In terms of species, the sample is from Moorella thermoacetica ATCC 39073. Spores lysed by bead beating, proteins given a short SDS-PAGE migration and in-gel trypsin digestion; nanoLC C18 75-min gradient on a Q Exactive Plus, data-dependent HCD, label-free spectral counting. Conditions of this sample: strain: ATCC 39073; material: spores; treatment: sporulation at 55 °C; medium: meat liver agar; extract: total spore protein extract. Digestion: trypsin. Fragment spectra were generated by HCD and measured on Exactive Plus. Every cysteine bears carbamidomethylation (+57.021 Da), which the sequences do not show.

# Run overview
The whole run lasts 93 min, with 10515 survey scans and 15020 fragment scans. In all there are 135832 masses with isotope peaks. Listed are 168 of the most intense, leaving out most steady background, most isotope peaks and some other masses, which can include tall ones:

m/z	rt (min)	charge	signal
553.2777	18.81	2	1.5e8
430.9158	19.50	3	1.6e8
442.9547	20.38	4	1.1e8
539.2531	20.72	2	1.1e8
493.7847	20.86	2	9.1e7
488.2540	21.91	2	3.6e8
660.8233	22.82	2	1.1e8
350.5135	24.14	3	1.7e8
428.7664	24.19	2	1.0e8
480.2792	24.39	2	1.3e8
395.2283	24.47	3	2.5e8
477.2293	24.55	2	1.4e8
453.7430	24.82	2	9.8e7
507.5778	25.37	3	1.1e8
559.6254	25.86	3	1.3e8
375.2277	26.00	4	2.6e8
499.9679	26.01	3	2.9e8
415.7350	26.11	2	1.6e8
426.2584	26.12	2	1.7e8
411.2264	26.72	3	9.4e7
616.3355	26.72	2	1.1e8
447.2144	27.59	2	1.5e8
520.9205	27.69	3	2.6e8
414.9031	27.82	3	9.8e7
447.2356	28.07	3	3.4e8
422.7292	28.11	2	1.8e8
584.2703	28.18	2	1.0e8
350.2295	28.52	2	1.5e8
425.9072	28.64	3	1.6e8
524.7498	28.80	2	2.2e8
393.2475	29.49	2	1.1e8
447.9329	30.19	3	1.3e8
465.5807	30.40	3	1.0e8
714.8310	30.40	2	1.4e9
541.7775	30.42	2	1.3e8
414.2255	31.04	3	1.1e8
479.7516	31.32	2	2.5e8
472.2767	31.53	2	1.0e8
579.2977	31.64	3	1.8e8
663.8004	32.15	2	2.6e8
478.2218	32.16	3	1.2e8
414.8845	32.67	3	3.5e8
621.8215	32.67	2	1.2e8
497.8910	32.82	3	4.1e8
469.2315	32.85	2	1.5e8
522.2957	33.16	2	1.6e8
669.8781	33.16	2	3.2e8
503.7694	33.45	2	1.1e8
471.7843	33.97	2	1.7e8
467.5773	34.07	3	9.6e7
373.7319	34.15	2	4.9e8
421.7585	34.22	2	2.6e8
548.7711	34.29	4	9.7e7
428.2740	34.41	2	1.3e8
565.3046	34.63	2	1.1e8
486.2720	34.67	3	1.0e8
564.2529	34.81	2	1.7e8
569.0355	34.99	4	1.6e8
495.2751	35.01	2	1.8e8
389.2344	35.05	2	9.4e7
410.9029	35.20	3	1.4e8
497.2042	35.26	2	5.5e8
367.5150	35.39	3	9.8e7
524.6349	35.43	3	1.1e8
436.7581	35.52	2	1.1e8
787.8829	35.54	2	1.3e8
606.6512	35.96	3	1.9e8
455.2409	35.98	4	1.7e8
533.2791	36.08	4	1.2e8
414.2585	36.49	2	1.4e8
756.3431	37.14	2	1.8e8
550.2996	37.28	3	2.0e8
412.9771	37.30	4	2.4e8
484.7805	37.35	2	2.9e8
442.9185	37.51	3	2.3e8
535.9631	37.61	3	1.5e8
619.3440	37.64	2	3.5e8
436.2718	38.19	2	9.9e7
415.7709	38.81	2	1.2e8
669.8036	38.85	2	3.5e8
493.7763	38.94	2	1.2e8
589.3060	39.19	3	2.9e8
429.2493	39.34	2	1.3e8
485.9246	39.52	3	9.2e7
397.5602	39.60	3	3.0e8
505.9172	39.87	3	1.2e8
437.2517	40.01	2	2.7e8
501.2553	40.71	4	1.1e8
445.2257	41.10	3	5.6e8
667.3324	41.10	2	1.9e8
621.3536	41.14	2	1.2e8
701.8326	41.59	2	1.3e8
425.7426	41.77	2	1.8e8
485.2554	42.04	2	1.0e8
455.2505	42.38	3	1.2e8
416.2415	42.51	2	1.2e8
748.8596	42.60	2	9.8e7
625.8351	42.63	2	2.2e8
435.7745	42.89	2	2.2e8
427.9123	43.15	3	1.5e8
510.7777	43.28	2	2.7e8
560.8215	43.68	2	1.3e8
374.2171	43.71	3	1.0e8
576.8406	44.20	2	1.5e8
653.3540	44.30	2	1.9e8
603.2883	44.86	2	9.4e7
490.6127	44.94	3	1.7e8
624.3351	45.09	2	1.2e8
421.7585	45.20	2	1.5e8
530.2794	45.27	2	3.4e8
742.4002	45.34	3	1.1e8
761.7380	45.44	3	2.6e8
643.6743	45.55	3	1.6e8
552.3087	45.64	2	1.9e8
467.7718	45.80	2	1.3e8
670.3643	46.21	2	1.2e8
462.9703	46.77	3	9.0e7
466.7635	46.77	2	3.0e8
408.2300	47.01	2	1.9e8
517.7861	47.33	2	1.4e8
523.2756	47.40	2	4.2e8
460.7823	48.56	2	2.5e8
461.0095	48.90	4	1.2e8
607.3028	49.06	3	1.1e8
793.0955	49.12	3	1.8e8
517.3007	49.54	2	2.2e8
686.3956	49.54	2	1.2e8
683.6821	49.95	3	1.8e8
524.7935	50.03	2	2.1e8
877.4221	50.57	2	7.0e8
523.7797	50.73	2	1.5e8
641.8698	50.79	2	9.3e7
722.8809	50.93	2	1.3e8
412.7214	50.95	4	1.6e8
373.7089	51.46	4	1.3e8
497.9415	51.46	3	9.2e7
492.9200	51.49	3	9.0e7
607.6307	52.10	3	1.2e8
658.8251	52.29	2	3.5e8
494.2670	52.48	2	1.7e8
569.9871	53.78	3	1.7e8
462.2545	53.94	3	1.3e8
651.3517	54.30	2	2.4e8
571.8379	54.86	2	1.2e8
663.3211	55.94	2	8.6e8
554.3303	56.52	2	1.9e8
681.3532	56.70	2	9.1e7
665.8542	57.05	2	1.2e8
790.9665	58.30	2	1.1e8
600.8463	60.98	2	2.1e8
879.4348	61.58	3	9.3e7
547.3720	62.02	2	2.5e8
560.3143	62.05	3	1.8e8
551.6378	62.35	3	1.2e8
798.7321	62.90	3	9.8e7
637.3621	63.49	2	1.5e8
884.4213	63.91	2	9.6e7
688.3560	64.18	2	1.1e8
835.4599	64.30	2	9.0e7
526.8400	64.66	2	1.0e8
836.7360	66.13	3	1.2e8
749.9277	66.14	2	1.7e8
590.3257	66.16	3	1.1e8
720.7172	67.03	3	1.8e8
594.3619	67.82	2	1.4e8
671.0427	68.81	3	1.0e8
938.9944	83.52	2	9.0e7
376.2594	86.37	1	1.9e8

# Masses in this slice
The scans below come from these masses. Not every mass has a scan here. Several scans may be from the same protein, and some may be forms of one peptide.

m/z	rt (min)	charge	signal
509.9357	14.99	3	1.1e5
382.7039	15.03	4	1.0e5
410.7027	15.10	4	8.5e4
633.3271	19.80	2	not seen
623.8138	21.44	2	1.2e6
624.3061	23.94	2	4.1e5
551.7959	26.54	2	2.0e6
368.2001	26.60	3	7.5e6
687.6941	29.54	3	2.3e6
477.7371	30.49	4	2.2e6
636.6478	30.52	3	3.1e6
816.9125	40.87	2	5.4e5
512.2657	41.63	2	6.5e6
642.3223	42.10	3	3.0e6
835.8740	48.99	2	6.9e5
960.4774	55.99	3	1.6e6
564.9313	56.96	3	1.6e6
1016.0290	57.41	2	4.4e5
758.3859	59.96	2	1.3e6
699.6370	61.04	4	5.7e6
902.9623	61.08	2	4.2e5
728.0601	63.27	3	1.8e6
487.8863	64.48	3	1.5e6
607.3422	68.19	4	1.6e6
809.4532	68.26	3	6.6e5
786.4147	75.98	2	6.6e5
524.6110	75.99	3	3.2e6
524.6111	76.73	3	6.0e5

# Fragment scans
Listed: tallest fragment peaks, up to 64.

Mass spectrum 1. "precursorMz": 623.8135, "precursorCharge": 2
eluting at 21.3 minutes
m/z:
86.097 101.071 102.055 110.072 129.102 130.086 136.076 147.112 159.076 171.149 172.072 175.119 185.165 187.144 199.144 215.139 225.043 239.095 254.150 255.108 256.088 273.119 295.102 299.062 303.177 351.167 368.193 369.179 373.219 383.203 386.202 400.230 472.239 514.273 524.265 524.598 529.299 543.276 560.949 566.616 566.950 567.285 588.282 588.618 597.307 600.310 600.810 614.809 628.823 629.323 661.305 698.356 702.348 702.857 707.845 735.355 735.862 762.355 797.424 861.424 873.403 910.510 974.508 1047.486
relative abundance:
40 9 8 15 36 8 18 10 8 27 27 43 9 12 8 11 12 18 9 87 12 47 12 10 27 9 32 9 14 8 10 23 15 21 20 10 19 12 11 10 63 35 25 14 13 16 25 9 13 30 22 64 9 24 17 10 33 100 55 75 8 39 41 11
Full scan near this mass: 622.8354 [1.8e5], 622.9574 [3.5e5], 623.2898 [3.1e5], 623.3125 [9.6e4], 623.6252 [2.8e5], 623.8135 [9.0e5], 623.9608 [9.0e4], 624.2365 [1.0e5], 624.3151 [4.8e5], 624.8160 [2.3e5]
Peptide call: NGTLVTM(ox)NPQR, 0.99
From: 5-methylthioadenosine/S-adenosylhomocysteine deaminase (mtaD, Q2RJ51)
Annotated peaks: 175.12: y1 +R | 303.18: y2 +Q | 400.23: y3 +P | 514.27: y4 +N | 661.31: y5 +M(ox) | 762.36: y6 +T | 861.42: y7 +V | 974.51: y8 +L | 172.07: b2 +NG | 273.12: b3 +T | 386.20: b4 +L | 383.20: y3-NH3 | 597.31: y5-CH4SO | 698.36: y6-CH4SO | 797.42: y7-CH4SO | 910.51: y8-CH4SO | 255.11: b3-H2O | 368.19: b4-H2O | 369.18: b4-NH3 | 614.81: precursor-H2O²⁺ | 159.08: internal-GT | 187.14: internal-TL-CO | 215.14: internal-TL | 86.10: L/I immonium | 101.07: Q immonium

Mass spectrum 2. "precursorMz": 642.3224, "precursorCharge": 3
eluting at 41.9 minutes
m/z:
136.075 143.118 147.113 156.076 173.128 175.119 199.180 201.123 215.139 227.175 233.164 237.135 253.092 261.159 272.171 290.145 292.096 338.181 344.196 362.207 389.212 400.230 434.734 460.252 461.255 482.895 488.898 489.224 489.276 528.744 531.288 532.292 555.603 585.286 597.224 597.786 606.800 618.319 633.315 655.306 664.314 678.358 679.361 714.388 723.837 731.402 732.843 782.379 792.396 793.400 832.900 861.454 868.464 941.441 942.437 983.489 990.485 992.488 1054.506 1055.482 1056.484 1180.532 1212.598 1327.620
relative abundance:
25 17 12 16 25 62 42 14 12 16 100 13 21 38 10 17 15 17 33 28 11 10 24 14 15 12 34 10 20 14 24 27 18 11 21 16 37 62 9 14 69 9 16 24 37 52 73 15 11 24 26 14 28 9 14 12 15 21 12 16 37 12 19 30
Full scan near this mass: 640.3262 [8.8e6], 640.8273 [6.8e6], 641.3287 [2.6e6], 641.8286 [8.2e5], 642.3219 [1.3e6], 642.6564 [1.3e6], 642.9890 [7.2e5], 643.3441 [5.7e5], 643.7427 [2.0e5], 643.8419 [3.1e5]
Peptide call: no peptide assigned

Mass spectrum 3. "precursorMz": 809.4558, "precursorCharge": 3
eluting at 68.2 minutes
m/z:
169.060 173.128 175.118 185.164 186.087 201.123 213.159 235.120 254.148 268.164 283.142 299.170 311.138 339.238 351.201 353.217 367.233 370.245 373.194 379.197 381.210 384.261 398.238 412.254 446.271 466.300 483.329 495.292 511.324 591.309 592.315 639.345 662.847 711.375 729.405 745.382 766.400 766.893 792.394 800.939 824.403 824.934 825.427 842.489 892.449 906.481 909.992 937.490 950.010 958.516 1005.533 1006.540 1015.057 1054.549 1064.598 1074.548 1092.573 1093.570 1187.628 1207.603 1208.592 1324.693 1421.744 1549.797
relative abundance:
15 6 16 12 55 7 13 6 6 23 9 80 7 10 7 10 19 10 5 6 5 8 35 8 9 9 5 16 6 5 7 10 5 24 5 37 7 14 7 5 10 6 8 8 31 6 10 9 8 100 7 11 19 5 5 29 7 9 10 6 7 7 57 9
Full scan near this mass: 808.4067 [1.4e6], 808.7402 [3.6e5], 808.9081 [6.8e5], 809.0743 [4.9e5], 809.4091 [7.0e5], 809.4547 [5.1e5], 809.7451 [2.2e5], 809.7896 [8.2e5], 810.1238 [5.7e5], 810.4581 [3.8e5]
Peptide call: GQLVIPGLVQPHIHLCQTLFR, 0.99
From: 5-methylthioadenosine/S-adenosylhomocysteine deaminase (mtaD, Q2RJ51)
Annotated peaks: 175.12: y1 +R | 824.40: y6 | 937.49: y7 +L | 1074.55: y8 +H | 1187.63: y9 +I | 1324.69: y10 +H | 662.85: y10²⁺ | 1421.74: y11 +P | 711.38: y11²⁺ | 1549.80: y12 +Q | 824.93: y13²⁺ +V | 909.99: y15²⁺ +GL | 958.52: y16²⁺ +P | 1015.06: y17²⁺ +I | 1064.60: y18²⁺ +V | 186.09: b2 +GQ | 299.17: b3 +L | 398.24: b4 +V | 511.32: b5 +I | 766.40: y12-H2O²⁺ | 766.89: y12-NH3²⁺ | 950.01: y16-NH3²⁺ | 1006.54: y17-NH3²⁺ | 169.06: b2-NH3 | 381.21: b4-NH3 | 370.25: a4 | 483.33: a5 | 185.16: internal-LV-CO | 213.16: internal-LV | 235.12: internal-PH | 268.16: internal-IPG | 367.23: internal-VIPG | 495.29: internal-PGLVQ
Probable second peptide in the scan: ATITNMGAELGATTSIFPSDAVTR, 3+, precursor 808.74. Ions: 446.27: y4 | 745.38: y7 | 892.45: y8 | 1005.53: y9

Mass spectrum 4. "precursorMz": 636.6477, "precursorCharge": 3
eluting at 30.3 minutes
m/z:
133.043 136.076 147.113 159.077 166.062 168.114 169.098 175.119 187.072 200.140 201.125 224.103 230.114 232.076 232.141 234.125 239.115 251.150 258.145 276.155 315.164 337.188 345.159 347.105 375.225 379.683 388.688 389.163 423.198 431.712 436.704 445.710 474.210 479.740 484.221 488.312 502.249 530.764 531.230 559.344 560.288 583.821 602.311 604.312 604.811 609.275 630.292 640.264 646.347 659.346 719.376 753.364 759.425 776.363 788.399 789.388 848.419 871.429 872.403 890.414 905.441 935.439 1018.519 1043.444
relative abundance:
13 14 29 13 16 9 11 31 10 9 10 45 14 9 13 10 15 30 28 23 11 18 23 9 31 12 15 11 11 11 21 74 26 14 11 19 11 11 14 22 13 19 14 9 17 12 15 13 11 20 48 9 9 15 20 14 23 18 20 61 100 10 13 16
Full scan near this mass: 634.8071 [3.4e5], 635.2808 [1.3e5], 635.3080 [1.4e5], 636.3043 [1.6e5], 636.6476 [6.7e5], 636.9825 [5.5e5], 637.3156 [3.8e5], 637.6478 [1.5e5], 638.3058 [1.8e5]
Peptide call: IHTHASENLGECALVEK, 0.99
From: 5-methylthioadenosine/S-adenosylhomocysteine deaminase (mtaD, Q2RJ51)
Annotated peaks: 147.11: y1 +K | 276.16: y2 +E | 375.23: y3 +V | 488.31: y4 +L | 559.34: y5 +A | 719.38: y6 +C | 848.42: y7 +E | 905.44: y8 +G | 1018.52: y9 +L | 251.15: b2 +IH | 560.29: b5 +THA | 776.36: b7 +SE | 388.69: b7²⁺ | 890.41: b8 +N | 445.71: b8²⁺ | 502.25: b9²⁺ +L | 530.76: b10²⁺ +G | 258.15: y2-H2O | 315.16: b6-H2O²⁺ | 379.68: b7-H2O²⁺ | 872.40: b8-H2O | 436.70: b8-H2O²⁺ | 159.08: internal-AS | 187.07: internal-GE | 232.08: internal-CA | 239.12: internal-HT | 345.16: internal-CAL | 347.11: internal-GEC | 133.04: C(cam) immonium

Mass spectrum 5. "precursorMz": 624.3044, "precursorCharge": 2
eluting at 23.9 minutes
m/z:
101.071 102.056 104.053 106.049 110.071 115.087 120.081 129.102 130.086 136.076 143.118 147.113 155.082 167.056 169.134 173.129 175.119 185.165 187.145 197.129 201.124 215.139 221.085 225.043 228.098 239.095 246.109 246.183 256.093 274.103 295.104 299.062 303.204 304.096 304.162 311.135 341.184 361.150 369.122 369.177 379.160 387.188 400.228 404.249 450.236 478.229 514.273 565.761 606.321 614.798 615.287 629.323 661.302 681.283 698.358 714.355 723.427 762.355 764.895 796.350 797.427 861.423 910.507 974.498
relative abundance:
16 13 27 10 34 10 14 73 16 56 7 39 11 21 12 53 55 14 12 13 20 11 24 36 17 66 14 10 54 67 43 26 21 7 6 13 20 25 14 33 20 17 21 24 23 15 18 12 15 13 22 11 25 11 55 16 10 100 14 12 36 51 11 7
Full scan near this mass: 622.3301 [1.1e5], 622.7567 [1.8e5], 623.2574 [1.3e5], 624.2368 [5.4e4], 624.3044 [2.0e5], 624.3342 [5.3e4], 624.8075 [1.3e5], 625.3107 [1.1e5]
Against scan 1, the neutral mass is about 0.98 Da heavier. Shared peaks include scan 1's y1, y3, y4, y5, y6, y7 and y8. Shifted by that mass: that scan's b3 to 274.10, b4 to 387.19.
Peptide call: N(deam)GTLVTM(ox)NPQR, 0.98
From: 5-methylthioadenosine/S-adenosylhomocysteine deaminase (mtaD, Q2RJ51)
Annotated peaks: 175.12: y1 +R | 400.23: y3 +PQ | 514.27: y4 +N | 661.30: y5 +M(ox) | 762.36: y6 +T | 861.42: y7 +V | 974.50: y8 +L | 274.10: b3 +N(deam)GT | 387.19: b4 +L | 698.36: y6-CH4SO | 797.43: y7-CH4SO | 910.51: y8-CH4SO | 256.09: b3-H2O | 369.18: b4-H2O | 246.11: a3 | 101.07: Q immonium | 104.05: M immonium

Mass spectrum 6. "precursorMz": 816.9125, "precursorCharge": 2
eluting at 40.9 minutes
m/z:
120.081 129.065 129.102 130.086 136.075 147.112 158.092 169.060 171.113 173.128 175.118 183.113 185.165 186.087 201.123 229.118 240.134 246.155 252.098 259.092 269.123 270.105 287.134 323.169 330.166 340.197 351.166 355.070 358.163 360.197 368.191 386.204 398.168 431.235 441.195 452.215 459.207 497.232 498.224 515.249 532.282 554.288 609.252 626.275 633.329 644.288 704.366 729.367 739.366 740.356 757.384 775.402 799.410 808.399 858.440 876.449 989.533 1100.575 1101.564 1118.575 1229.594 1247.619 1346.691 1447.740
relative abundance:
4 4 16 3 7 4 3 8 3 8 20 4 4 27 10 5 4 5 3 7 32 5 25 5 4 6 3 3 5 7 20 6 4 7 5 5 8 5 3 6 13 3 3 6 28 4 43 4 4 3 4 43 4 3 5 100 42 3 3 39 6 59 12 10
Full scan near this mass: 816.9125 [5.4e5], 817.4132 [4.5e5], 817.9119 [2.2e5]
Peptide call: GQTVEEITAATTANAR, 0.99
From: TatD-related deoxyribonuclease (Moth_0049, Q2RMF1)
Annotated peaks: 175.12: y1 +R | 246.16: y2 +A | 360.20: y3 +N | 431.24: y4 +A | 532.28: y5 +T | 633.33: y6 +T | 704.37: y7 +A | 775.40: y8 +A | 876.45: y9 +T | 989.53: y10 +I | 1118.58: y11 +E | 1247.62: y12 +E | 1346.69: y13 +V | 1447.74: y14 +T | 186.09: b2 +GQ | 287.13: b3 +T | 386.20: b4 +V | 515.25: b5 +E | 644.29: b6 +E | 858.44: y9-H2O | 1100.58: y11-H2O | 169.06: b2-NH3 | 269.12: b3-H2O | 270.11: b3-NH3 | 368.19: b4-H2O | 497.23: b5-H2O | 626.28: b6-H2O | 739.37: b7-H2O | 158.09: a2 | 808.40: precursor-NH3²⁺ | 173.13: internal-TV-CO | 183.11: internal-TV-H2O | 201.12: internal-TV | 229.12: internal-VE | 259.09: internal-EE | 330.17: internal-TVE | 459.21: internal-TVEE

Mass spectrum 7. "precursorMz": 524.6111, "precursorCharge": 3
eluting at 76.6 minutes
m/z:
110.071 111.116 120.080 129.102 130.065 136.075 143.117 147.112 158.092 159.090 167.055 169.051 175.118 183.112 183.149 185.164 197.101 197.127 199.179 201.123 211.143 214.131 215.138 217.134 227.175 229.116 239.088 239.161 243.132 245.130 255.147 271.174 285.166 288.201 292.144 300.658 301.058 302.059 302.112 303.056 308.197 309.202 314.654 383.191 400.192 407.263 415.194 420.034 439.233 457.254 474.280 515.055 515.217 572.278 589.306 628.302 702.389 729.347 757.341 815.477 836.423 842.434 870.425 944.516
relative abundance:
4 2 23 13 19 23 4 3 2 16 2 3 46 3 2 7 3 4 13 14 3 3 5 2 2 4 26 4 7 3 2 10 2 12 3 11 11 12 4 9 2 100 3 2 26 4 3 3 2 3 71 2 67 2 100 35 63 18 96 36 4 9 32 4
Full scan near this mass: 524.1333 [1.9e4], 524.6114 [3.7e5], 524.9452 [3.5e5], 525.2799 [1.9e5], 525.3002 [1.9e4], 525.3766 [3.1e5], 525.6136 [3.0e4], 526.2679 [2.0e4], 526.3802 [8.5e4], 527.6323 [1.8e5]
Peptide call: GRADDLELLDWLR, 0.99
From: 5-methylthioadenosine/S-adenosylhomocysteine deaminase (mtaD, Q2RJ51)
Annotated peaks: 175.12: y1 +R | 288.20: y2 +L | 474.28: y3 +W | 589.31: y4 +D | 702.39: y5 +L | 815.48: y6 +L | 944.52: y7 +E | 214.13: b2 +GR | 285.17: b3 +A | 400.19: b4 +D | 515.22: b5 +D | 628.30: b6 +L | 314.65: b6²⁺ | 757.34: b7 +E | 870.43: b8 +L | 158.09: y1-NH3 | 271.17: y2-NH3 | 457.25: y3-NH3 | 572.28: y4-NH3 | 197.10: b2-NH3 | 729.35: a7 | 842.43: a8 | 199.18: internal-LL-CO | 201.12: internal-DL-CO | 215.14: internal-LE-CO | 227.18: internal-LL | 229.12: internal-DL | 243.13: internal-LE | 302.11: internal-DW | 415.19: internal-LDW | 159.09: W immonium

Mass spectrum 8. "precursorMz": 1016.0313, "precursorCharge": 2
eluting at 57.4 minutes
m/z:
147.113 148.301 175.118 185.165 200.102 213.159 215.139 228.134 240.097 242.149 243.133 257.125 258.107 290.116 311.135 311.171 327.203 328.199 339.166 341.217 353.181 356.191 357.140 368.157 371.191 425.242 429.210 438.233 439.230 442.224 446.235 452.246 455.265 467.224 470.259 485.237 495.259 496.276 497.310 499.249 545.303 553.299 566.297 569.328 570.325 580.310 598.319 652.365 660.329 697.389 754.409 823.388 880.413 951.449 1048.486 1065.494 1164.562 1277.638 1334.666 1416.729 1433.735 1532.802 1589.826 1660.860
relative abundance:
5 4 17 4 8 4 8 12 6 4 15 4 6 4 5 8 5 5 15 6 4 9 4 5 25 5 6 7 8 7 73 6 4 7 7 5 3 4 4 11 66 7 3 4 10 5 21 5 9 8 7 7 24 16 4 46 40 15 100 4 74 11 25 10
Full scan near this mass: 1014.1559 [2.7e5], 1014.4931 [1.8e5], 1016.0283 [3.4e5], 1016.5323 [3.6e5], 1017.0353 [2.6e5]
Peptide call: LEQAGVVGLVNAGYDVPSSR, 0.99
From: TatD-related deoxyribonuclease (Moth_0049, Q2RMF1)
Annotated peaks: 175.12: y1 +R | 446.24: y4 +PSS | 545.30: y5 +V | 660.33: y6 +D | 823.39: y7 +Y | 880.41: y8 +G | 951.45: y9 +A | 1065.49: y10 +N | 1164.56: y11 +V | 1277.64: y12 +L | 1334.67: y13 +G | 1433.74: y14 +V | 1532.80: y15 +V | 1589.83: y16 +G | 1660.86: y17 +A | 243.13: b2 +LE | 371.19: b3 +Q | 442.22: b4 +A | 499.25: b5 +G | 598.32: b6 +V | 697.39: b7 +V | 754.41: b8 +G | 429.21: y4-NH3 | 353.18: b3-H2O | 580.31: b6-H2O | 215.14: a2 | 570.33: a6 | 185.17: internal-LV-CO | 200.10: internal-QA | 213.16: internal-LV | 228.13: internal-AGV | 240.10: internal-EQ-H2O | 257.13: internal-QAG | 258.11: internal-EQ | 327.20: internal-LVN | 356.19: internal-QAGV

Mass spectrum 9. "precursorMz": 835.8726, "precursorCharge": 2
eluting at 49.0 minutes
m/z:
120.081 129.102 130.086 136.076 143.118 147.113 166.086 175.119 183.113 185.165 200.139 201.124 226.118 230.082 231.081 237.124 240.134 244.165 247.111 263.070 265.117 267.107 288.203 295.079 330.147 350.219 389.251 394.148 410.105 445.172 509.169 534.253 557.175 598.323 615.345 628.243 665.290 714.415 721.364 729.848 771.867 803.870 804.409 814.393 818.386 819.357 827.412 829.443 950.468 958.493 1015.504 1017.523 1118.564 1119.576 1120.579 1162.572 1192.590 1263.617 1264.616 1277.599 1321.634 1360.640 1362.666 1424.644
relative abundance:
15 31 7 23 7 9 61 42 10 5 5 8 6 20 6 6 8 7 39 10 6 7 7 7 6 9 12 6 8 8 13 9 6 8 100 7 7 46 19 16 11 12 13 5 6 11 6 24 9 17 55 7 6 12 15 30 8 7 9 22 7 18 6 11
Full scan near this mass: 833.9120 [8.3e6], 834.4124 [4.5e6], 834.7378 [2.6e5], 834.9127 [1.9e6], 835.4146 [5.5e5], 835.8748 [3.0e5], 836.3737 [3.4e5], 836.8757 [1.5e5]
Peptide call: VM(ox)M(ox)DFGEDVPETLR, 0.99
From: 5-methylthioadenosine/S-adenosylhomocysteine deaminase (mtaD, Q2RJ51)
Annotated peaks: 175.12: y1 +R | 288.20: y2 +L | 389.25: y3 +T | 615.35: y5 +PE | 714.42: y6 +V | 829.44: y7 +D | 958.49: y8 +E | 1015.50: y9 +G | 1162.57: y10 +F | 1277.60: y11 +D | 1424.64: y12 +M(ox) | 247.11: b2 +VM(ox) | 394.15: b3 +M(ox) | 509.17: b4 +D | 598.32: y5-NH3 | 1360.64: y12-CH4SO | 183.11: b2-CH4SO | 330.15: b3-CH4SO | 445.17: b4-CH4SO | 803.87: precursor-CH4SO²⁺ | 263.07: internal-M(ox)D | 295.08: internal-M(ox)M(ox) | 410.11: internal-M(ox)M(ox)D | 557.18: internal-M(ox)M(ox)DF | 120.08: F immonium

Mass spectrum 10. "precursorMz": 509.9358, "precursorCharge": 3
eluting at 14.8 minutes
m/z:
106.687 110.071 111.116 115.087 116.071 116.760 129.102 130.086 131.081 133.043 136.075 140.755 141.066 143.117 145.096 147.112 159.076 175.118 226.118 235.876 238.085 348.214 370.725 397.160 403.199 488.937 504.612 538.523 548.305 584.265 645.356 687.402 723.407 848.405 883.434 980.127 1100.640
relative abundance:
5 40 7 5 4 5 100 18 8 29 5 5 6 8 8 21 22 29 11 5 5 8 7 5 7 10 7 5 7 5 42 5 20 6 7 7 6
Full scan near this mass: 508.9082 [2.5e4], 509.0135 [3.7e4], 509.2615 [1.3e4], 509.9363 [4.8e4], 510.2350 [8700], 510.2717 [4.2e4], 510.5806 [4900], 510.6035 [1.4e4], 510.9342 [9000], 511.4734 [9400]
Peptide call: TGTKVVHCPSSNLK, 0.90
From: 5-methylthioadenosine/S-adenosylhomocysteine deaminase (mtaD, Q2RJ51)
Annotated peaks: 147.11: y1 +K | 548.31: y5 | 645.36: y6 +P | 403.20: y7²⁺ +C | 159.08: b2 +TG | 723.41: b7 | 883.43: b8 +C | 129.10: y1-H2O | 130.09: y1-NH3 | 141.07: b2-H2O | 131.08: a2 | 397.16: internal-VHC | 110.07: H immonium | 133.04: C(cam) immonium

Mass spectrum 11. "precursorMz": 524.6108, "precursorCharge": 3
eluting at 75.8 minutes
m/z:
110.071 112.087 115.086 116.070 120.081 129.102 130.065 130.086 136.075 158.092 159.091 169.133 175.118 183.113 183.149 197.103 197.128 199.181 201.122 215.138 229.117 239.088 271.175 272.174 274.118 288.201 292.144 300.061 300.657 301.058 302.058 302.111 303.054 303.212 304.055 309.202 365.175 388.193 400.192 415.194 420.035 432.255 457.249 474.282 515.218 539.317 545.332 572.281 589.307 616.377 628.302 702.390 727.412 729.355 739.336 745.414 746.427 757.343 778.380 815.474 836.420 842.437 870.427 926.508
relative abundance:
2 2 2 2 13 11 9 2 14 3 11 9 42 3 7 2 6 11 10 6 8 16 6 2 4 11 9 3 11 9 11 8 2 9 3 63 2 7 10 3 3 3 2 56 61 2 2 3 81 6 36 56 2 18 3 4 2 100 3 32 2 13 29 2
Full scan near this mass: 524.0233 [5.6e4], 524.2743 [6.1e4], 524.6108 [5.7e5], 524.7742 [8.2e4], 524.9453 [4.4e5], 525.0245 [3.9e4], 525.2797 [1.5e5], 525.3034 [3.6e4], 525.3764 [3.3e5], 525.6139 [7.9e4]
The same precursor as scan 7. The peaks in common include that scan's b7, b8, y1, y2, y3, y4, y5 and y6.
Peptide call: GRADDLELLDWLR, 0.99
From: 5-methylthioadenosine/S-adenosylhomocysteine deaminase (mtaD, Q2RJ51)
Annotated peaks: 175.12: y1 +R | 288.20: y2 +L | 474.28: y3 +W | 589.31: y4 +D | 702.39: y5 +L | 815.47: y6 +L | 400.19: b4 | 515.22: b5 +D | 628.30: b6 +L | 757.34: b7 +E | 870.43: b8 +L | 158.09: y1-NH3 | 271.18: y2-NH3 | 457.25: y3-NH3 | 572.28: y4-NH3 | 926.51: y7-H2O | 197.10: b2-NH3 | 739.34: b7-H2O | 842.44: a8 | 201.12: internal-DL-CO | 229.12: internal-DL | 274.12: internal-DW-CO | 302.11: internal-DW | 415.19: internal-LDW | 112.09: R-NH3 immonium | 159.09: W immonium

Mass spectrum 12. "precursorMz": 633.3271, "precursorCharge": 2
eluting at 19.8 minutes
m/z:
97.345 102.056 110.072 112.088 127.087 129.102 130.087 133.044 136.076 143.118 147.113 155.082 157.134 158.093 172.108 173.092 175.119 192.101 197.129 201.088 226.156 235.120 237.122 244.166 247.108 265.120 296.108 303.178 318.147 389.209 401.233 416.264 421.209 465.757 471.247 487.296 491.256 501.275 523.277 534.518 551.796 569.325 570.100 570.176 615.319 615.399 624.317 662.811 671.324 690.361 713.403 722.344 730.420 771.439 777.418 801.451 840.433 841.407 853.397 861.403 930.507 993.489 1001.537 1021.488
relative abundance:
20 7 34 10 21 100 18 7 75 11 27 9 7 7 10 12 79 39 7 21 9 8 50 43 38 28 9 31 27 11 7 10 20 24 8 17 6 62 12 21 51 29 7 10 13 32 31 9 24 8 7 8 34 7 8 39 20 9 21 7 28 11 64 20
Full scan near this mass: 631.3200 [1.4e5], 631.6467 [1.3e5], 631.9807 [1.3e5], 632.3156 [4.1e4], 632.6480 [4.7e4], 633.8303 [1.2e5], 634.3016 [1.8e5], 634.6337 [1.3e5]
Peptide call: no confident match

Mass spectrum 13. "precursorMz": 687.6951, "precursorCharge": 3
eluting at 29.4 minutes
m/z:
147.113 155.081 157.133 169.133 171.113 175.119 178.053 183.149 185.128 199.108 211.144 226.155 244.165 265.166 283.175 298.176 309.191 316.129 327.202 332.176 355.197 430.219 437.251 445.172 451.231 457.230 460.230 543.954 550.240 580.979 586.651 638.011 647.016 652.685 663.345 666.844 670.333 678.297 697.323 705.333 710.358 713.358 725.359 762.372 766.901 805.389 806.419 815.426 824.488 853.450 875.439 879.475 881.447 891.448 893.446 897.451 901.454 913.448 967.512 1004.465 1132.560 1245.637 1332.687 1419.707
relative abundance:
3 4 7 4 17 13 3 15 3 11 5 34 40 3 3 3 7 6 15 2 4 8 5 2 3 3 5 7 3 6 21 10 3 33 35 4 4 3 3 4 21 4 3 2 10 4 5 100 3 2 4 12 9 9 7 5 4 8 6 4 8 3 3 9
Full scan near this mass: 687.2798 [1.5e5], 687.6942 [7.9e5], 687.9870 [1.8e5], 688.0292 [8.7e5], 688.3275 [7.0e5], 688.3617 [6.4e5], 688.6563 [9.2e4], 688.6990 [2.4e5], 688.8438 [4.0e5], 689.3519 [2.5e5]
Peptide call: unidentified

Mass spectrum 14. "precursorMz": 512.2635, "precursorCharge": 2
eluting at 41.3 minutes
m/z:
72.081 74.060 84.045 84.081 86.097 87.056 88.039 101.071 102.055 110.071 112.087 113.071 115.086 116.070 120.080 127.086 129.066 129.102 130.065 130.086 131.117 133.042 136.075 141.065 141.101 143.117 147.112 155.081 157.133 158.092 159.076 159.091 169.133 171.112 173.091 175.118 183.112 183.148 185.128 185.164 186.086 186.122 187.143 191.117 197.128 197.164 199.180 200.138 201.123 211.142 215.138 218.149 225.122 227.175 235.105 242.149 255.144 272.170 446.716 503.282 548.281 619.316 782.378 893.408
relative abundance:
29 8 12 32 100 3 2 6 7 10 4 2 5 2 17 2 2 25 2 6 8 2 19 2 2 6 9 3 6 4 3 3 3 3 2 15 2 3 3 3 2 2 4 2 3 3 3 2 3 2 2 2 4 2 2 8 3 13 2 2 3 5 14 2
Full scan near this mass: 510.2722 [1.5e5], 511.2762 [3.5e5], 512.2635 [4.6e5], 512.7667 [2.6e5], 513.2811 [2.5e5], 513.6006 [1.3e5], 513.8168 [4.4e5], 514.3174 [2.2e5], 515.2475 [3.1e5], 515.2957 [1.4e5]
Peptide call: IQYAFEPR, 0.90
From: 5-methylthioadenosine/S-adenosylhomocysteine deaminase (mtaD, Q2RJ51)
Annotated peaks: 175.12: y1 +R | 272.17: y2 +P | 548.28: y4 +FE | 619.32: y5 +A | 782.38: y6 +Y | 242.15: b2 +IQ | 158.09: y1-NH3 | 255.14: y2-NH3 | 893.41: y7-NH3 | 446.72: y7-H2O²⁺ | 225.12: b2-NH3 | 235.11: internal-YA | 84.05: E-H2O immonium | 86.10: L/I immonium | 101.07: Q immonium | 102.06: E immonium | 112.09: R-NH3 immonium | 120.08: F immonium | 136.08: Y immonium

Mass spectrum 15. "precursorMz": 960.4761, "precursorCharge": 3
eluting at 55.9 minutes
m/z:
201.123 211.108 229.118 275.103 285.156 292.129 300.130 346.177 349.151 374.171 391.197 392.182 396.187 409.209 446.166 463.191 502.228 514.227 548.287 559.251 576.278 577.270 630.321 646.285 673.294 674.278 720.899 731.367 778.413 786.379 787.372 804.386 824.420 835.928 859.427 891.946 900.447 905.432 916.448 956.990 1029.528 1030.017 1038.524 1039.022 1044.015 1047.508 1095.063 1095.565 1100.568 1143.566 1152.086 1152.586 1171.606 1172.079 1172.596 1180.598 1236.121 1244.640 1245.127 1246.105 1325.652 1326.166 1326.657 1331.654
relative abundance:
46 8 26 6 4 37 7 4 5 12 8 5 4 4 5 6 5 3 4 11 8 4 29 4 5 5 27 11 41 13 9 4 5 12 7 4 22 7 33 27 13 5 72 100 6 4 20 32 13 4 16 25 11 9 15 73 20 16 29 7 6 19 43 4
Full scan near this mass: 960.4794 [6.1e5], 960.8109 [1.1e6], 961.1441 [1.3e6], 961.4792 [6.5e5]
Peptide call: EVYQGNIYIEDDRIAAIGQTPATADR, 0.99
From: 5-methylthioadenosine/S-adenosylhomocysteine deaminase (mtaD, Q2RJ51)
Annotated peaks: 630.32: y6 | 731.37: y7 +T | 859.43: y8 +Q | 916.45: y9 +G | 1029.53: y10 +I | 1100.57: y11 +A | 1171.61: y12 +A | 720.90: y14²⁺ +RI | 778.41: y15²⁺ +D | 835.93: y16²⁺ +D | 900.45: y17²⁺ +E | 956.99: y18²⁺ +I | 1038.52: y19²⁺ +Y | 1095.06: y20²⁺ +I | 1152.09: y21²⁺ +N | 1180.60: y22²⁺ +G | 1326.17: y24²⁺ +YQ | 229.12: b2 +EV | 392.18: b3 +Y | 804.39: b7 | 1030.02: y19-NH3²⁺ | 1143.57: y21-NH3²⁺ | 1172.08: y22-NH3²⁺ | 1236.12: y23-NH3²⁺ | 211.11: b2-H2O | 374.17: b3-H2O | 502.23: b4-H2O | 559.25: b5-H2O | 673.29: b6-H2O | 674.28: b6-NH3 | 786.38: b7-H2O | 201.12: a2 | 285.16: internal-GNI | 292.13: internal-YQ | 300.13: internal-QGN | 349.15: internal-YQG | 391.20: internal-VYQ | 463.19: internal-YQGN | 1039.02: y19²⁺ iso1 | 1095.57: y20²⁺ iso1 | 1152.59: y21²⁺ iso1 | 1326.66: y24²⁺ iso1

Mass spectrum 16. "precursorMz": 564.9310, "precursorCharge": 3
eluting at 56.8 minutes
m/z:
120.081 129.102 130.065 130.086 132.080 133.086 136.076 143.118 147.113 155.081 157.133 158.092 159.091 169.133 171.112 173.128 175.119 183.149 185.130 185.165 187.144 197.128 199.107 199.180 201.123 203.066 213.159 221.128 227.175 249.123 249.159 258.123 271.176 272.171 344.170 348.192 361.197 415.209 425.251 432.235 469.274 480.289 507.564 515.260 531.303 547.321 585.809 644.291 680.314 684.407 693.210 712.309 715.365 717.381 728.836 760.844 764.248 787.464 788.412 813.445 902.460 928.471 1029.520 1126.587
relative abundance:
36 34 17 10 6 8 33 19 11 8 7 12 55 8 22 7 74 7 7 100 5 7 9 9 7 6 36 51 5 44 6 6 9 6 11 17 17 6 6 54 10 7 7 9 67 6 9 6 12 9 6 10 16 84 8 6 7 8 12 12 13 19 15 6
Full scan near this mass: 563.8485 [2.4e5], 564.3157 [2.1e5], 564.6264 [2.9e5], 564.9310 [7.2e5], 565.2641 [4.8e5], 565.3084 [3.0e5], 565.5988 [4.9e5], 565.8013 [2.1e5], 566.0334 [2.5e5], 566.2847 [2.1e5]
Peptide call: unassigned

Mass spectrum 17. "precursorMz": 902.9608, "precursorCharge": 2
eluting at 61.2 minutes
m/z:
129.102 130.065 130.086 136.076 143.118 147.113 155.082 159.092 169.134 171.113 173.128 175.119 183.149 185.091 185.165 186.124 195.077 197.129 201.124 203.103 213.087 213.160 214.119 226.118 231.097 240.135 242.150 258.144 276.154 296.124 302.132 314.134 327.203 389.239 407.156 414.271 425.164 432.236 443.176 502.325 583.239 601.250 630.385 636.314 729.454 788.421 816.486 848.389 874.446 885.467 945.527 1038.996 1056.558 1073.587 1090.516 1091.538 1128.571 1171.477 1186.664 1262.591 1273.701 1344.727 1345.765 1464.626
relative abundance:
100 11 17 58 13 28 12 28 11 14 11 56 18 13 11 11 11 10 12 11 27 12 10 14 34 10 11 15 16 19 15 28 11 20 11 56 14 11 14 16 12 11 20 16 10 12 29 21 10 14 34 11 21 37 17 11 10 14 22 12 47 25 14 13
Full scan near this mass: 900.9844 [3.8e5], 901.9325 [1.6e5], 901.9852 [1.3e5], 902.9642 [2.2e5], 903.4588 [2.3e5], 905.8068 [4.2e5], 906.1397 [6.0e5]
Peptide call: ETTEASLQESVQLLEK, 0.99
From: 5-methylthioadenosine/S-adenosylhomocysteine deaminase (mtaD, Q2RJ51)
Annotated peaks: 147.11: y1 +K | 276.15: y2 +E | 389.24: y3 +L | 502.33: y4 +L | 630.39: y5 +Q | 729.45: y6 +V | 816.49: y7 +S | 945.53: y8 +E | 1073.59: y9 +Q | 1186.66: y10 +L | 1273.70: y11 +S | 1344.73: y12 +A | 231.10: b2 +ET | 129.10: y1-H2O | 130.09: y1-NH3 | 258.14: y2-H2O | 1056.56: y9-NH3 | 213.09: b2-H2O | 314.13: b3-H2O | 443.18: b4-H2O | 601.25: b6-H2O | 203.10: a2

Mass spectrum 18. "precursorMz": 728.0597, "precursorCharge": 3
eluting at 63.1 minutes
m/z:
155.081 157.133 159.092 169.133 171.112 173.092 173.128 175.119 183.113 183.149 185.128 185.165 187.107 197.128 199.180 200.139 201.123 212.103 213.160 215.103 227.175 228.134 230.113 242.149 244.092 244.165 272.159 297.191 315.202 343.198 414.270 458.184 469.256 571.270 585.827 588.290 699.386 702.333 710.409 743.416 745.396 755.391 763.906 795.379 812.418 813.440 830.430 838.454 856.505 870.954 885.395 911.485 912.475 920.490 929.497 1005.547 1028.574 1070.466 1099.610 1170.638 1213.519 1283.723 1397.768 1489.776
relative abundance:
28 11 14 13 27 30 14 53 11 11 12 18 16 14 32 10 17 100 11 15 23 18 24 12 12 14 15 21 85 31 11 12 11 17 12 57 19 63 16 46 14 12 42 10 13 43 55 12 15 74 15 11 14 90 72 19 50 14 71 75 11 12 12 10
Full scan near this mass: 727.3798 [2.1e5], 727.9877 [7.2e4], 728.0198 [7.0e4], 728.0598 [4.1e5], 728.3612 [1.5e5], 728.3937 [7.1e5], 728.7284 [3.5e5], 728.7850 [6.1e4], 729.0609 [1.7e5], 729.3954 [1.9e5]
Peptide call: ILLSEHPPVDAATQQIFFR, 0.90
From: Transcriptional regulator, TetR family (Moth_2368, Q2RFY9)
Annotated peaks: 175.12: y1 +R | 469.26: y3 +FF | 838.45: y6 +QQI | 1489.78: y13 | 745.40: y13²⁺ | 227.18: b2 +IL | 199.18: a2

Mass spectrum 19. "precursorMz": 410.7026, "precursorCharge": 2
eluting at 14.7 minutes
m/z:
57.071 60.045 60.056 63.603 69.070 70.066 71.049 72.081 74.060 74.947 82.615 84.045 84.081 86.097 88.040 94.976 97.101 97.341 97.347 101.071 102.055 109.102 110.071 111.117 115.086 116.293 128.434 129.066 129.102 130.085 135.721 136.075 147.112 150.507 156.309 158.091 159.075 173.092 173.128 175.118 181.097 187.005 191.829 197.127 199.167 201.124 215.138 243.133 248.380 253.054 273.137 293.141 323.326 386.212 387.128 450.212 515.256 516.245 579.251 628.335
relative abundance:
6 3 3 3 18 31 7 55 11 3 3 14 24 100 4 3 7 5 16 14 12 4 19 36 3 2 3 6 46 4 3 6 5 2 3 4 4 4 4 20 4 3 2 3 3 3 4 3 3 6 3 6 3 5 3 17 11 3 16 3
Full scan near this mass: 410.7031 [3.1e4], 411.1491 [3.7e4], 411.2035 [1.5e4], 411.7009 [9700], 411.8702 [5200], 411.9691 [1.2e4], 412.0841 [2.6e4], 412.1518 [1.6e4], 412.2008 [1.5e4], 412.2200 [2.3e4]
Peptide call: GALEGM(ox)AR, 0.50 or none of these, 0.50
From: ATP synthase subunit c (atpE, Q2RFX4), if the peptide is right
Annotated peaks: 175.12: y1 +R | 450.21: y4 +GM(ox)A | 579.25: y5 +E | 129.07: b2 +GA | 158.09: y1-NH3 | 386.21: y4-CH4SO | 515.26: y5-CH4SO | 101.07: a2 | 84.05: E-H2O immonium | 86.10: L/I immonium | 102.06: E immonium

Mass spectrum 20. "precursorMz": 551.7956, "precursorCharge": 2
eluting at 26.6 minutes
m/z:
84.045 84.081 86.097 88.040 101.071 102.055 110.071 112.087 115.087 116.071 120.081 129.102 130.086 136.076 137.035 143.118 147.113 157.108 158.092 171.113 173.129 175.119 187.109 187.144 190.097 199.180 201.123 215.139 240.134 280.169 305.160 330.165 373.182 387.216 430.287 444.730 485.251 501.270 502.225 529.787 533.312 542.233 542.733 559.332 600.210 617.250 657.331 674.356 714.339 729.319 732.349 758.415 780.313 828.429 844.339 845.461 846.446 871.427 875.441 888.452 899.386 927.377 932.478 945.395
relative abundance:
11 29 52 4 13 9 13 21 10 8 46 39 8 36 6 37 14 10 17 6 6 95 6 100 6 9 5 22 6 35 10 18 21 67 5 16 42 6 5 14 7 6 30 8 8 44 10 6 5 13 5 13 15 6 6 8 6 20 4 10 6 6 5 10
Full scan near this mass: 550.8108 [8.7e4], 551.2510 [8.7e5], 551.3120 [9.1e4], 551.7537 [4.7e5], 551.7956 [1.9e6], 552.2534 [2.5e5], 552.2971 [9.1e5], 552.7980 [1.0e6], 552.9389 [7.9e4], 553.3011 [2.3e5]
Peptide call: TIDVDEVRR, 0.99
From: 5-methylthioadenosine/S-adenosylhomocysteine deaminase (mtaD, Q2RJ51)
Annotated peaks: 175.12: y1 +R | 430.29: y3 +VR | 559.33: y4 +E | 280.17: y4²⁺ | 674.36: y5 +D | 387.22: y6²⁺ +V | 888.45: y7 +D | 444.73: y7²⁺ | 501.27: y8²⁺ +I | 215.14: b2 +TI | 330.17: b3 +D | 157.11: y1-H2O | 158.09: y1-NH3 | 657.33: y5-NH3 | 871.43: y7-NH3 | 187.14: a2 | 84.05: E-H2O immonium | 86.10: L/I immonium | 88.04: D immonium | 102.06: E immonium | 112.09: R-NH3 immonium
Probable second peptide in the scan: RTDEDYFR, 2+, precursor 551.25. Ions: 373.18: b3 | 485.25: y3 | 502.23: b4 | 617.25: b5 | 729.32: y5 | 780.31: b6 | 927.38: b7 | 945.40: y7

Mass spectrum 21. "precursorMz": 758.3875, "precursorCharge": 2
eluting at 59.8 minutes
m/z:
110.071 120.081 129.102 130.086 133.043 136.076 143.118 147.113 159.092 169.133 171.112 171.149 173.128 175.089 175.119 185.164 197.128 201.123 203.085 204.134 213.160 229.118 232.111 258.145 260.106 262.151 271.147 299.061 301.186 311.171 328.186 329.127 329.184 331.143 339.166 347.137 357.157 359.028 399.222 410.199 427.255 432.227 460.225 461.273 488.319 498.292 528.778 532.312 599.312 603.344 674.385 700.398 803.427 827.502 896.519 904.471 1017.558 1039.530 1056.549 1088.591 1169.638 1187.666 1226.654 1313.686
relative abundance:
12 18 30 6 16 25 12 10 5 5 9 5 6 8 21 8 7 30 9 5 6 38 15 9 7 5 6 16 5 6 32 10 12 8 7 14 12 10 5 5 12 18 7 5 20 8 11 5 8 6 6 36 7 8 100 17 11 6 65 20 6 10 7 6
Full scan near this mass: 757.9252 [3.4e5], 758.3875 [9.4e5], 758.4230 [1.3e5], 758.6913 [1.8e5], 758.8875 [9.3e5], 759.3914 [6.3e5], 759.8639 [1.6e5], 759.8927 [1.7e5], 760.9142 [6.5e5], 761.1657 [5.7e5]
Peptide call: MASGICPVPDLLSR, 0.99
From: 5-methylthioadenosine/S-adenosylhomocysteine deaminase (mtaD, Q2RJ51)
Annotated peaks: 175.12: y1 +R | 262.15: y2 +S | 488.32: y4 +LL | 603.34: y5 +D | 700.40: y6 +P | 896.52: y8 +PV | 1056.55: y9 +C | 528.78: y9²⁺ | 1169.64: y10 +I | 1226.65: y11 +G | 1313.69: y12 +S | 203.09: b2 +MA | 347.14: b4 +SG | 460.23: b5 +I | 1039.53: y9-NH3 | 329.13: b4-H2O | 175.09: a2 | 432.23: a5 | 258.15: internal-SGI | 329.18: internal-ASGI | 331.14: internal-GIC | 357.16: internal-CPV | 133.04: C(cam) immonium
Probable second peptide in the scan: DIVVALTEAAAKEGK, 2+, precursor 757.92. Ions: 147.11: y1 | 204.13: y2 | 229.12: b2 | 328.19: b3 | 427.26: b4 | 461.27: y4 | 498.29: b5 | 532.31: y5 | 674.39: y7 | 803.43: y8 | 904.47: y9 | 1017.56: y10 | 1088.59: y11 | 1187.67: y12

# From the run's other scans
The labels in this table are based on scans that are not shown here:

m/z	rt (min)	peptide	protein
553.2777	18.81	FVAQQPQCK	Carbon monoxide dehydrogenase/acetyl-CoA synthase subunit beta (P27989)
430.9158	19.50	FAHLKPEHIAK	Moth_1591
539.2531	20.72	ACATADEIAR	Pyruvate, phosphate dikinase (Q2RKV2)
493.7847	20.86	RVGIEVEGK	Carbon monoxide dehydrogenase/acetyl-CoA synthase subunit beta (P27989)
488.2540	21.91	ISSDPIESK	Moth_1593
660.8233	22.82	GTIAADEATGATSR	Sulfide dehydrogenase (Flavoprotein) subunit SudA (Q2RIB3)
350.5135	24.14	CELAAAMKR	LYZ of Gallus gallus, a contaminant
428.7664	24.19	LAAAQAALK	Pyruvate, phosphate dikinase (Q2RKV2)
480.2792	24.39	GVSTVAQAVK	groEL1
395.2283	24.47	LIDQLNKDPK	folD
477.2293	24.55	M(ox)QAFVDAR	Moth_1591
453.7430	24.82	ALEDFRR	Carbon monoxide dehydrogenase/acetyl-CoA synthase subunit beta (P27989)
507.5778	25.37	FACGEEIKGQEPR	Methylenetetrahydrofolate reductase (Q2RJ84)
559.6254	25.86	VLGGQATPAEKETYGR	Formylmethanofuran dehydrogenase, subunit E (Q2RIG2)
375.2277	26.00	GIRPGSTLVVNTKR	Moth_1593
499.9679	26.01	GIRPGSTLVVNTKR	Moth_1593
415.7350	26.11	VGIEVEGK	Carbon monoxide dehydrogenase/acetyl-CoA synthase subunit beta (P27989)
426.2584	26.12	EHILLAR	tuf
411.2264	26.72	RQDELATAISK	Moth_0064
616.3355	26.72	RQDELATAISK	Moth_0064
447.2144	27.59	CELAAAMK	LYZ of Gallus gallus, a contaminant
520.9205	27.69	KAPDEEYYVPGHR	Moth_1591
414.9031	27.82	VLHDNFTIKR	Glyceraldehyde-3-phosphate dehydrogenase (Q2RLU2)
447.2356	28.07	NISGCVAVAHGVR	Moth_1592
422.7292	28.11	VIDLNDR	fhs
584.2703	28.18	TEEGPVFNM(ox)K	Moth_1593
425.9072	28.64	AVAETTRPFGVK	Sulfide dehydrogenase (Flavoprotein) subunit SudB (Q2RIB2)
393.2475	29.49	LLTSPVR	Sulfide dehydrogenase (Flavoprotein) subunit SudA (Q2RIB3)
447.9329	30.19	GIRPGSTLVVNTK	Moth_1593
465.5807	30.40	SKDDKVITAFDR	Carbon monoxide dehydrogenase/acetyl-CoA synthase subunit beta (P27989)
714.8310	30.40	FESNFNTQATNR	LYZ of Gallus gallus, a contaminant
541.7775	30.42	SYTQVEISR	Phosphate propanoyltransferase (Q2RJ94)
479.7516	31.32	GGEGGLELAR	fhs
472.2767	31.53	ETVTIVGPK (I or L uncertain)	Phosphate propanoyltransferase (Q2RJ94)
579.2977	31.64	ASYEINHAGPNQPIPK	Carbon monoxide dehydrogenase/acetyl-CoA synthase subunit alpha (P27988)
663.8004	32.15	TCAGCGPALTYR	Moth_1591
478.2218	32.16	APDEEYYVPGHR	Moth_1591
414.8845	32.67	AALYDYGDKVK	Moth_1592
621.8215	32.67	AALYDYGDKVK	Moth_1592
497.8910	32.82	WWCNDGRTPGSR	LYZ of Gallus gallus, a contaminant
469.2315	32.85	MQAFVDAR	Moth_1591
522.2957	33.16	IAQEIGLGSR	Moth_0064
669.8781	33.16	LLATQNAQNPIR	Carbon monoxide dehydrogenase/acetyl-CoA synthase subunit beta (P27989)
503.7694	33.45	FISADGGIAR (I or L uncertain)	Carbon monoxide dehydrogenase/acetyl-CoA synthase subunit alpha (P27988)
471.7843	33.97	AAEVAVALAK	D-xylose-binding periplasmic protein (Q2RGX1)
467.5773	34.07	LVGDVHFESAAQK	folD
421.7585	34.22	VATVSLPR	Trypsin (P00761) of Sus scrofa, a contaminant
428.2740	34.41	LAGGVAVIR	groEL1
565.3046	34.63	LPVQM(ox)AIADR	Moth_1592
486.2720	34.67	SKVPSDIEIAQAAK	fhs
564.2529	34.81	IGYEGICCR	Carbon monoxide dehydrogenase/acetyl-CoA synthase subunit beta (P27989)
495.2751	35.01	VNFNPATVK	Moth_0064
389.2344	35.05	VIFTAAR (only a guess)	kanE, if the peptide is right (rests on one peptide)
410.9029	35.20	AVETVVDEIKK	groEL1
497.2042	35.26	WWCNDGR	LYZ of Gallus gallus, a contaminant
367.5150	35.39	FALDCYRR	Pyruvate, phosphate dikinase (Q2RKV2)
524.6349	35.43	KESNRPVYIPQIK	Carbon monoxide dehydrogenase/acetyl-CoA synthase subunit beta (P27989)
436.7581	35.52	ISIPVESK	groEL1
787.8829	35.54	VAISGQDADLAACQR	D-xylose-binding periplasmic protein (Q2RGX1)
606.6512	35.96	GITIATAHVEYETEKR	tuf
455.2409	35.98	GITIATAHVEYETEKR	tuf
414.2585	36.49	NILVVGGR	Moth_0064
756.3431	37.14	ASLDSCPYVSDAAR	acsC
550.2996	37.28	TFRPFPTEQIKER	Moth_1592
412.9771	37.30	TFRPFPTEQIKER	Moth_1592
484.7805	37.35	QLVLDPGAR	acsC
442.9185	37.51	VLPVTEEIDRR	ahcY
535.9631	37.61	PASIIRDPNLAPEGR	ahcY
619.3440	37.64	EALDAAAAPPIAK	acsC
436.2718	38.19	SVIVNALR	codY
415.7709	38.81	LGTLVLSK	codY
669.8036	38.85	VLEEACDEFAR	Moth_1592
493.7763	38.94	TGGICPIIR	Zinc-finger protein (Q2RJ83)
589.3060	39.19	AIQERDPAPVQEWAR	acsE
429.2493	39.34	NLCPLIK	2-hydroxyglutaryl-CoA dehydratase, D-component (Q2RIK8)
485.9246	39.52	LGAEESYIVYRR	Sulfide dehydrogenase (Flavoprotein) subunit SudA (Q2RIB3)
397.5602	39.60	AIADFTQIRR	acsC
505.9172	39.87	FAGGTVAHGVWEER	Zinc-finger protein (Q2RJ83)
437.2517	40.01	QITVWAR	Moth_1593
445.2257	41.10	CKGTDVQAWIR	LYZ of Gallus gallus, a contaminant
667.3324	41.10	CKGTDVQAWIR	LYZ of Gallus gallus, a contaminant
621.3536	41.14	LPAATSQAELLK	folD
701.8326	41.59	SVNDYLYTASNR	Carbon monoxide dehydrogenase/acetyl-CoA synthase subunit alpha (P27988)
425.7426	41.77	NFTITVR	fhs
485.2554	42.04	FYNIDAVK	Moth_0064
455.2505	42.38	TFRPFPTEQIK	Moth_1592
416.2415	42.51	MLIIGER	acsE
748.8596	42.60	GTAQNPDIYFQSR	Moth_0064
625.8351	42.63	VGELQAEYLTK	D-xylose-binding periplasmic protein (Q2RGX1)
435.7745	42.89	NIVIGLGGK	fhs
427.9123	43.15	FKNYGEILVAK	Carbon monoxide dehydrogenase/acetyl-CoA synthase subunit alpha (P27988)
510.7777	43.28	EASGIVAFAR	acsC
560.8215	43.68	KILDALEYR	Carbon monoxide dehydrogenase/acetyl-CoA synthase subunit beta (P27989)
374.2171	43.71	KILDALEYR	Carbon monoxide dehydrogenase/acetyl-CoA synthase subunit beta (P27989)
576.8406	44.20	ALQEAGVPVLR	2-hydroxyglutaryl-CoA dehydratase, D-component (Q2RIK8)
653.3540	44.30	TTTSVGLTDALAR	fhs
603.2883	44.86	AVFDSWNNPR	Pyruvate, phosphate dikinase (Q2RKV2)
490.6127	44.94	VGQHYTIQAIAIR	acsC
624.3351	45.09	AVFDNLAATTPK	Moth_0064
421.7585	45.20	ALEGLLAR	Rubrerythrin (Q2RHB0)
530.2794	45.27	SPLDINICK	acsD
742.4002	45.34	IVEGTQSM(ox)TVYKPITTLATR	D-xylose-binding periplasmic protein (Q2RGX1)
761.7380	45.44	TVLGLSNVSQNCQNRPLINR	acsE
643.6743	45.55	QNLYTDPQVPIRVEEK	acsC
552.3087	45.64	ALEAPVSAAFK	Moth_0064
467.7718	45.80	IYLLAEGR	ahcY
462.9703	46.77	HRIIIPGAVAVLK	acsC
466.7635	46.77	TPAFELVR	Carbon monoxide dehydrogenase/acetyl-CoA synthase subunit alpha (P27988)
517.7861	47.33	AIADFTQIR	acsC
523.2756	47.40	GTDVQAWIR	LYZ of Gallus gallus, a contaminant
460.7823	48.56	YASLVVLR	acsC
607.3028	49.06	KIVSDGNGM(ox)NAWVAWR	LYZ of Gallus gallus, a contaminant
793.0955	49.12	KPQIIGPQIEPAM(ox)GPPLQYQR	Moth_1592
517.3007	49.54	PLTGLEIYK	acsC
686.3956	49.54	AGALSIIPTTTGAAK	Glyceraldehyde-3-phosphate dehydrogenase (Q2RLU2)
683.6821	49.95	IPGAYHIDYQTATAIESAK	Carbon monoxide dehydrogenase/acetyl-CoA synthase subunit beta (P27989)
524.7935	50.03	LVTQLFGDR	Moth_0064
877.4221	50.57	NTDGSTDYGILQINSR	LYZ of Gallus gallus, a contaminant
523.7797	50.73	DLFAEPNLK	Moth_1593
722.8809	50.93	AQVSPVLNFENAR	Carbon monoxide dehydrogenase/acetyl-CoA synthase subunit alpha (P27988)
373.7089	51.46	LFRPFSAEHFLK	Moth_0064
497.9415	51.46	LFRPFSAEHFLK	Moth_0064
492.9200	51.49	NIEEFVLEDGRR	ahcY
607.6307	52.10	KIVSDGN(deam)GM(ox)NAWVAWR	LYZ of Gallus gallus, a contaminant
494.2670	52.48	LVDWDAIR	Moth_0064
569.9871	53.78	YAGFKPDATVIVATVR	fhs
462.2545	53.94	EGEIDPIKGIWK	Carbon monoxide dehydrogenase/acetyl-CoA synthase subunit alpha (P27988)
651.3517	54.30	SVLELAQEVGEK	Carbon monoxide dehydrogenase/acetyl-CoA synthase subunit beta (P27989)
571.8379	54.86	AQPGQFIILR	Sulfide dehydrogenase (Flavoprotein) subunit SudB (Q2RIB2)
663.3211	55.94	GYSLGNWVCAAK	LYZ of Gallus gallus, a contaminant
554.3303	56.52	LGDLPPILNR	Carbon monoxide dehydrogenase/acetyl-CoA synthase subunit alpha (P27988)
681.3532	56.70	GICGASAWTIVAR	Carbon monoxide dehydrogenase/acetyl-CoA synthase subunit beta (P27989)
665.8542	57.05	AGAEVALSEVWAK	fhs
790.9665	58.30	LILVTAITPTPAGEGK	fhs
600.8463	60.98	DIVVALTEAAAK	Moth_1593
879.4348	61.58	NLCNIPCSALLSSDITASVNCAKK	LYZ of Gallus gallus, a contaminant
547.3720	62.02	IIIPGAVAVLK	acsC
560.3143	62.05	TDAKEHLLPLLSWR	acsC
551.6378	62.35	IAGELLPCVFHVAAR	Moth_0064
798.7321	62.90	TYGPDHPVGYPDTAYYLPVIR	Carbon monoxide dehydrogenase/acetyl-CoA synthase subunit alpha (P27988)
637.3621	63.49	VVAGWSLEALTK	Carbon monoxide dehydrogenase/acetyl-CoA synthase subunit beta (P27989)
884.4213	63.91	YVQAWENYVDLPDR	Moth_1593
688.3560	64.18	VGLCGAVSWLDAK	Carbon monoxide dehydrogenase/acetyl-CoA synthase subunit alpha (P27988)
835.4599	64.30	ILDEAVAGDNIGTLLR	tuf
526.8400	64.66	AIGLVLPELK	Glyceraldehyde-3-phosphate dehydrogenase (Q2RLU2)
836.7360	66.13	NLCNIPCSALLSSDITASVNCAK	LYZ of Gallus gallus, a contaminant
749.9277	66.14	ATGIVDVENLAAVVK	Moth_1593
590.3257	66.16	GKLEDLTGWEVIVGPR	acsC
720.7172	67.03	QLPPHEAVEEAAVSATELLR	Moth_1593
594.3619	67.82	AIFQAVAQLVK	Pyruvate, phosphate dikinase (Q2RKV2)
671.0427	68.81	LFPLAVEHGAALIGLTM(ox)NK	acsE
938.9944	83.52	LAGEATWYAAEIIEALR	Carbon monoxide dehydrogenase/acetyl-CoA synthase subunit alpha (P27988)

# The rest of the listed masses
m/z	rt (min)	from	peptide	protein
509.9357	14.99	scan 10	TGTKVVHCPSSNLK	mtaD
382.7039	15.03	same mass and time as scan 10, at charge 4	TGTKVVHCPSSNLK	mtaD
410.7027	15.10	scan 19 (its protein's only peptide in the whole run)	GALEGM(ox)AR (uncertain)	atpE, if the peptide is right (rests on one peptide)
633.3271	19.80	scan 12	unlabelled	-
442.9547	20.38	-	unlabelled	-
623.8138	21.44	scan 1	NGTLVTM(ox)NPQR	mtaD
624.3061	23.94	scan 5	N(deam)GTLVTM(ox)NPQR	mtaD
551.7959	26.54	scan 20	TIDVDEVRR	mtaD
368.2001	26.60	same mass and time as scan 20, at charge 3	TIDVDEVRR	mtaD
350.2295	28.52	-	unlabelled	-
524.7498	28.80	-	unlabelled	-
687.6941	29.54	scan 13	unlabelled	-
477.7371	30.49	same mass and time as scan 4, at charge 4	IHTHASENLGECALVEK	mtaD
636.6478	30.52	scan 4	IHTHASENLGECALVEK	mtaD
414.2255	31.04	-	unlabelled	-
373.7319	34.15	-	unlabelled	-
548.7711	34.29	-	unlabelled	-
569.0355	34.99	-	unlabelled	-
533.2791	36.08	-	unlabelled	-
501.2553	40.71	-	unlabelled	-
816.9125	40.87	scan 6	GQTVEEITAATTANAR	TatD-related deoxyribonuclease (Q2RMF1)
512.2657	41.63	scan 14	IQYAFEPR	mtaD
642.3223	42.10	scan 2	unlabelled	-
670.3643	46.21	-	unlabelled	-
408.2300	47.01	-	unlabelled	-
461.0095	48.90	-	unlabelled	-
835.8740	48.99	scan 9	VM(ox)M(ox)DFGEDVPETLR	mtaD
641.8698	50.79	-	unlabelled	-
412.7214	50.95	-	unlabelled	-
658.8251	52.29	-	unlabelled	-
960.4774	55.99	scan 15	EVYQGNIYIEDDRIAAIGQTPATADR	mtaD
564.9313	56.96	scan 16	unlabelled	-
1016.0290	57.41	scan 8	LEQAGVVGLVNAGYDVPSSR	TatD-related deoxyribonuclease (Q2RMF1)
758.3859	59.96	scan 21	MASGICPVPDLLSR	mtaD
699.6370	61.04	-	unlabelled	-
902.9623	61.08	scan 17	ETTEASLQESVQLLEK	mtaD
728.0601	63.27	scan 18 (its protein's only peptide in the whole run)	ILLSEHPPVDAATQQIFFR	Transcriptional regulator, TetR family (Q2RFY9) (rests on one peptide)
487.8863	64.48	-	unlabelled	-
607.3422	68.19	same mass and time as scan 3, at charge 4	GQLVIPGLVQPHIHLCQTLFR	mtaD
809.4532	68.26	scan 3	GQLVIPGLVQPHIHLCQTLFR	mtaD
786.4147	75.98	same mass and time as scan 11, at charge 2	GRADDLELLDWLR	mtaD
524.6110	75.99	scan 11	GRADDLELLDWLR	mtaD
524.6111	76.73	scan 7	GRADDLELLDWLR	mtaD
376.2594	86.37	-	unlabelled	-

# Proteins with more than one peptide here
- Scans 1, 3, 4, 5, 7, 9, 10, 11, 14, 15, 17, 20 and 21: 11 peptides of 5-methylthioadenosine/S-adenosylhomocysteine deaminase (mtaD, Q2RJ51). These scans cover residues 7-43, 49-82, 144-173, 182-189, 213-229, 268-295 and 417-425 of its 441 residues.
- Scans 6 and 8: 2 peptides of TatD-related deoxyribonuclease (Moth_0049, Q2RMF1). These scans cover residues 27-46 and 236-251 of its 256 residues.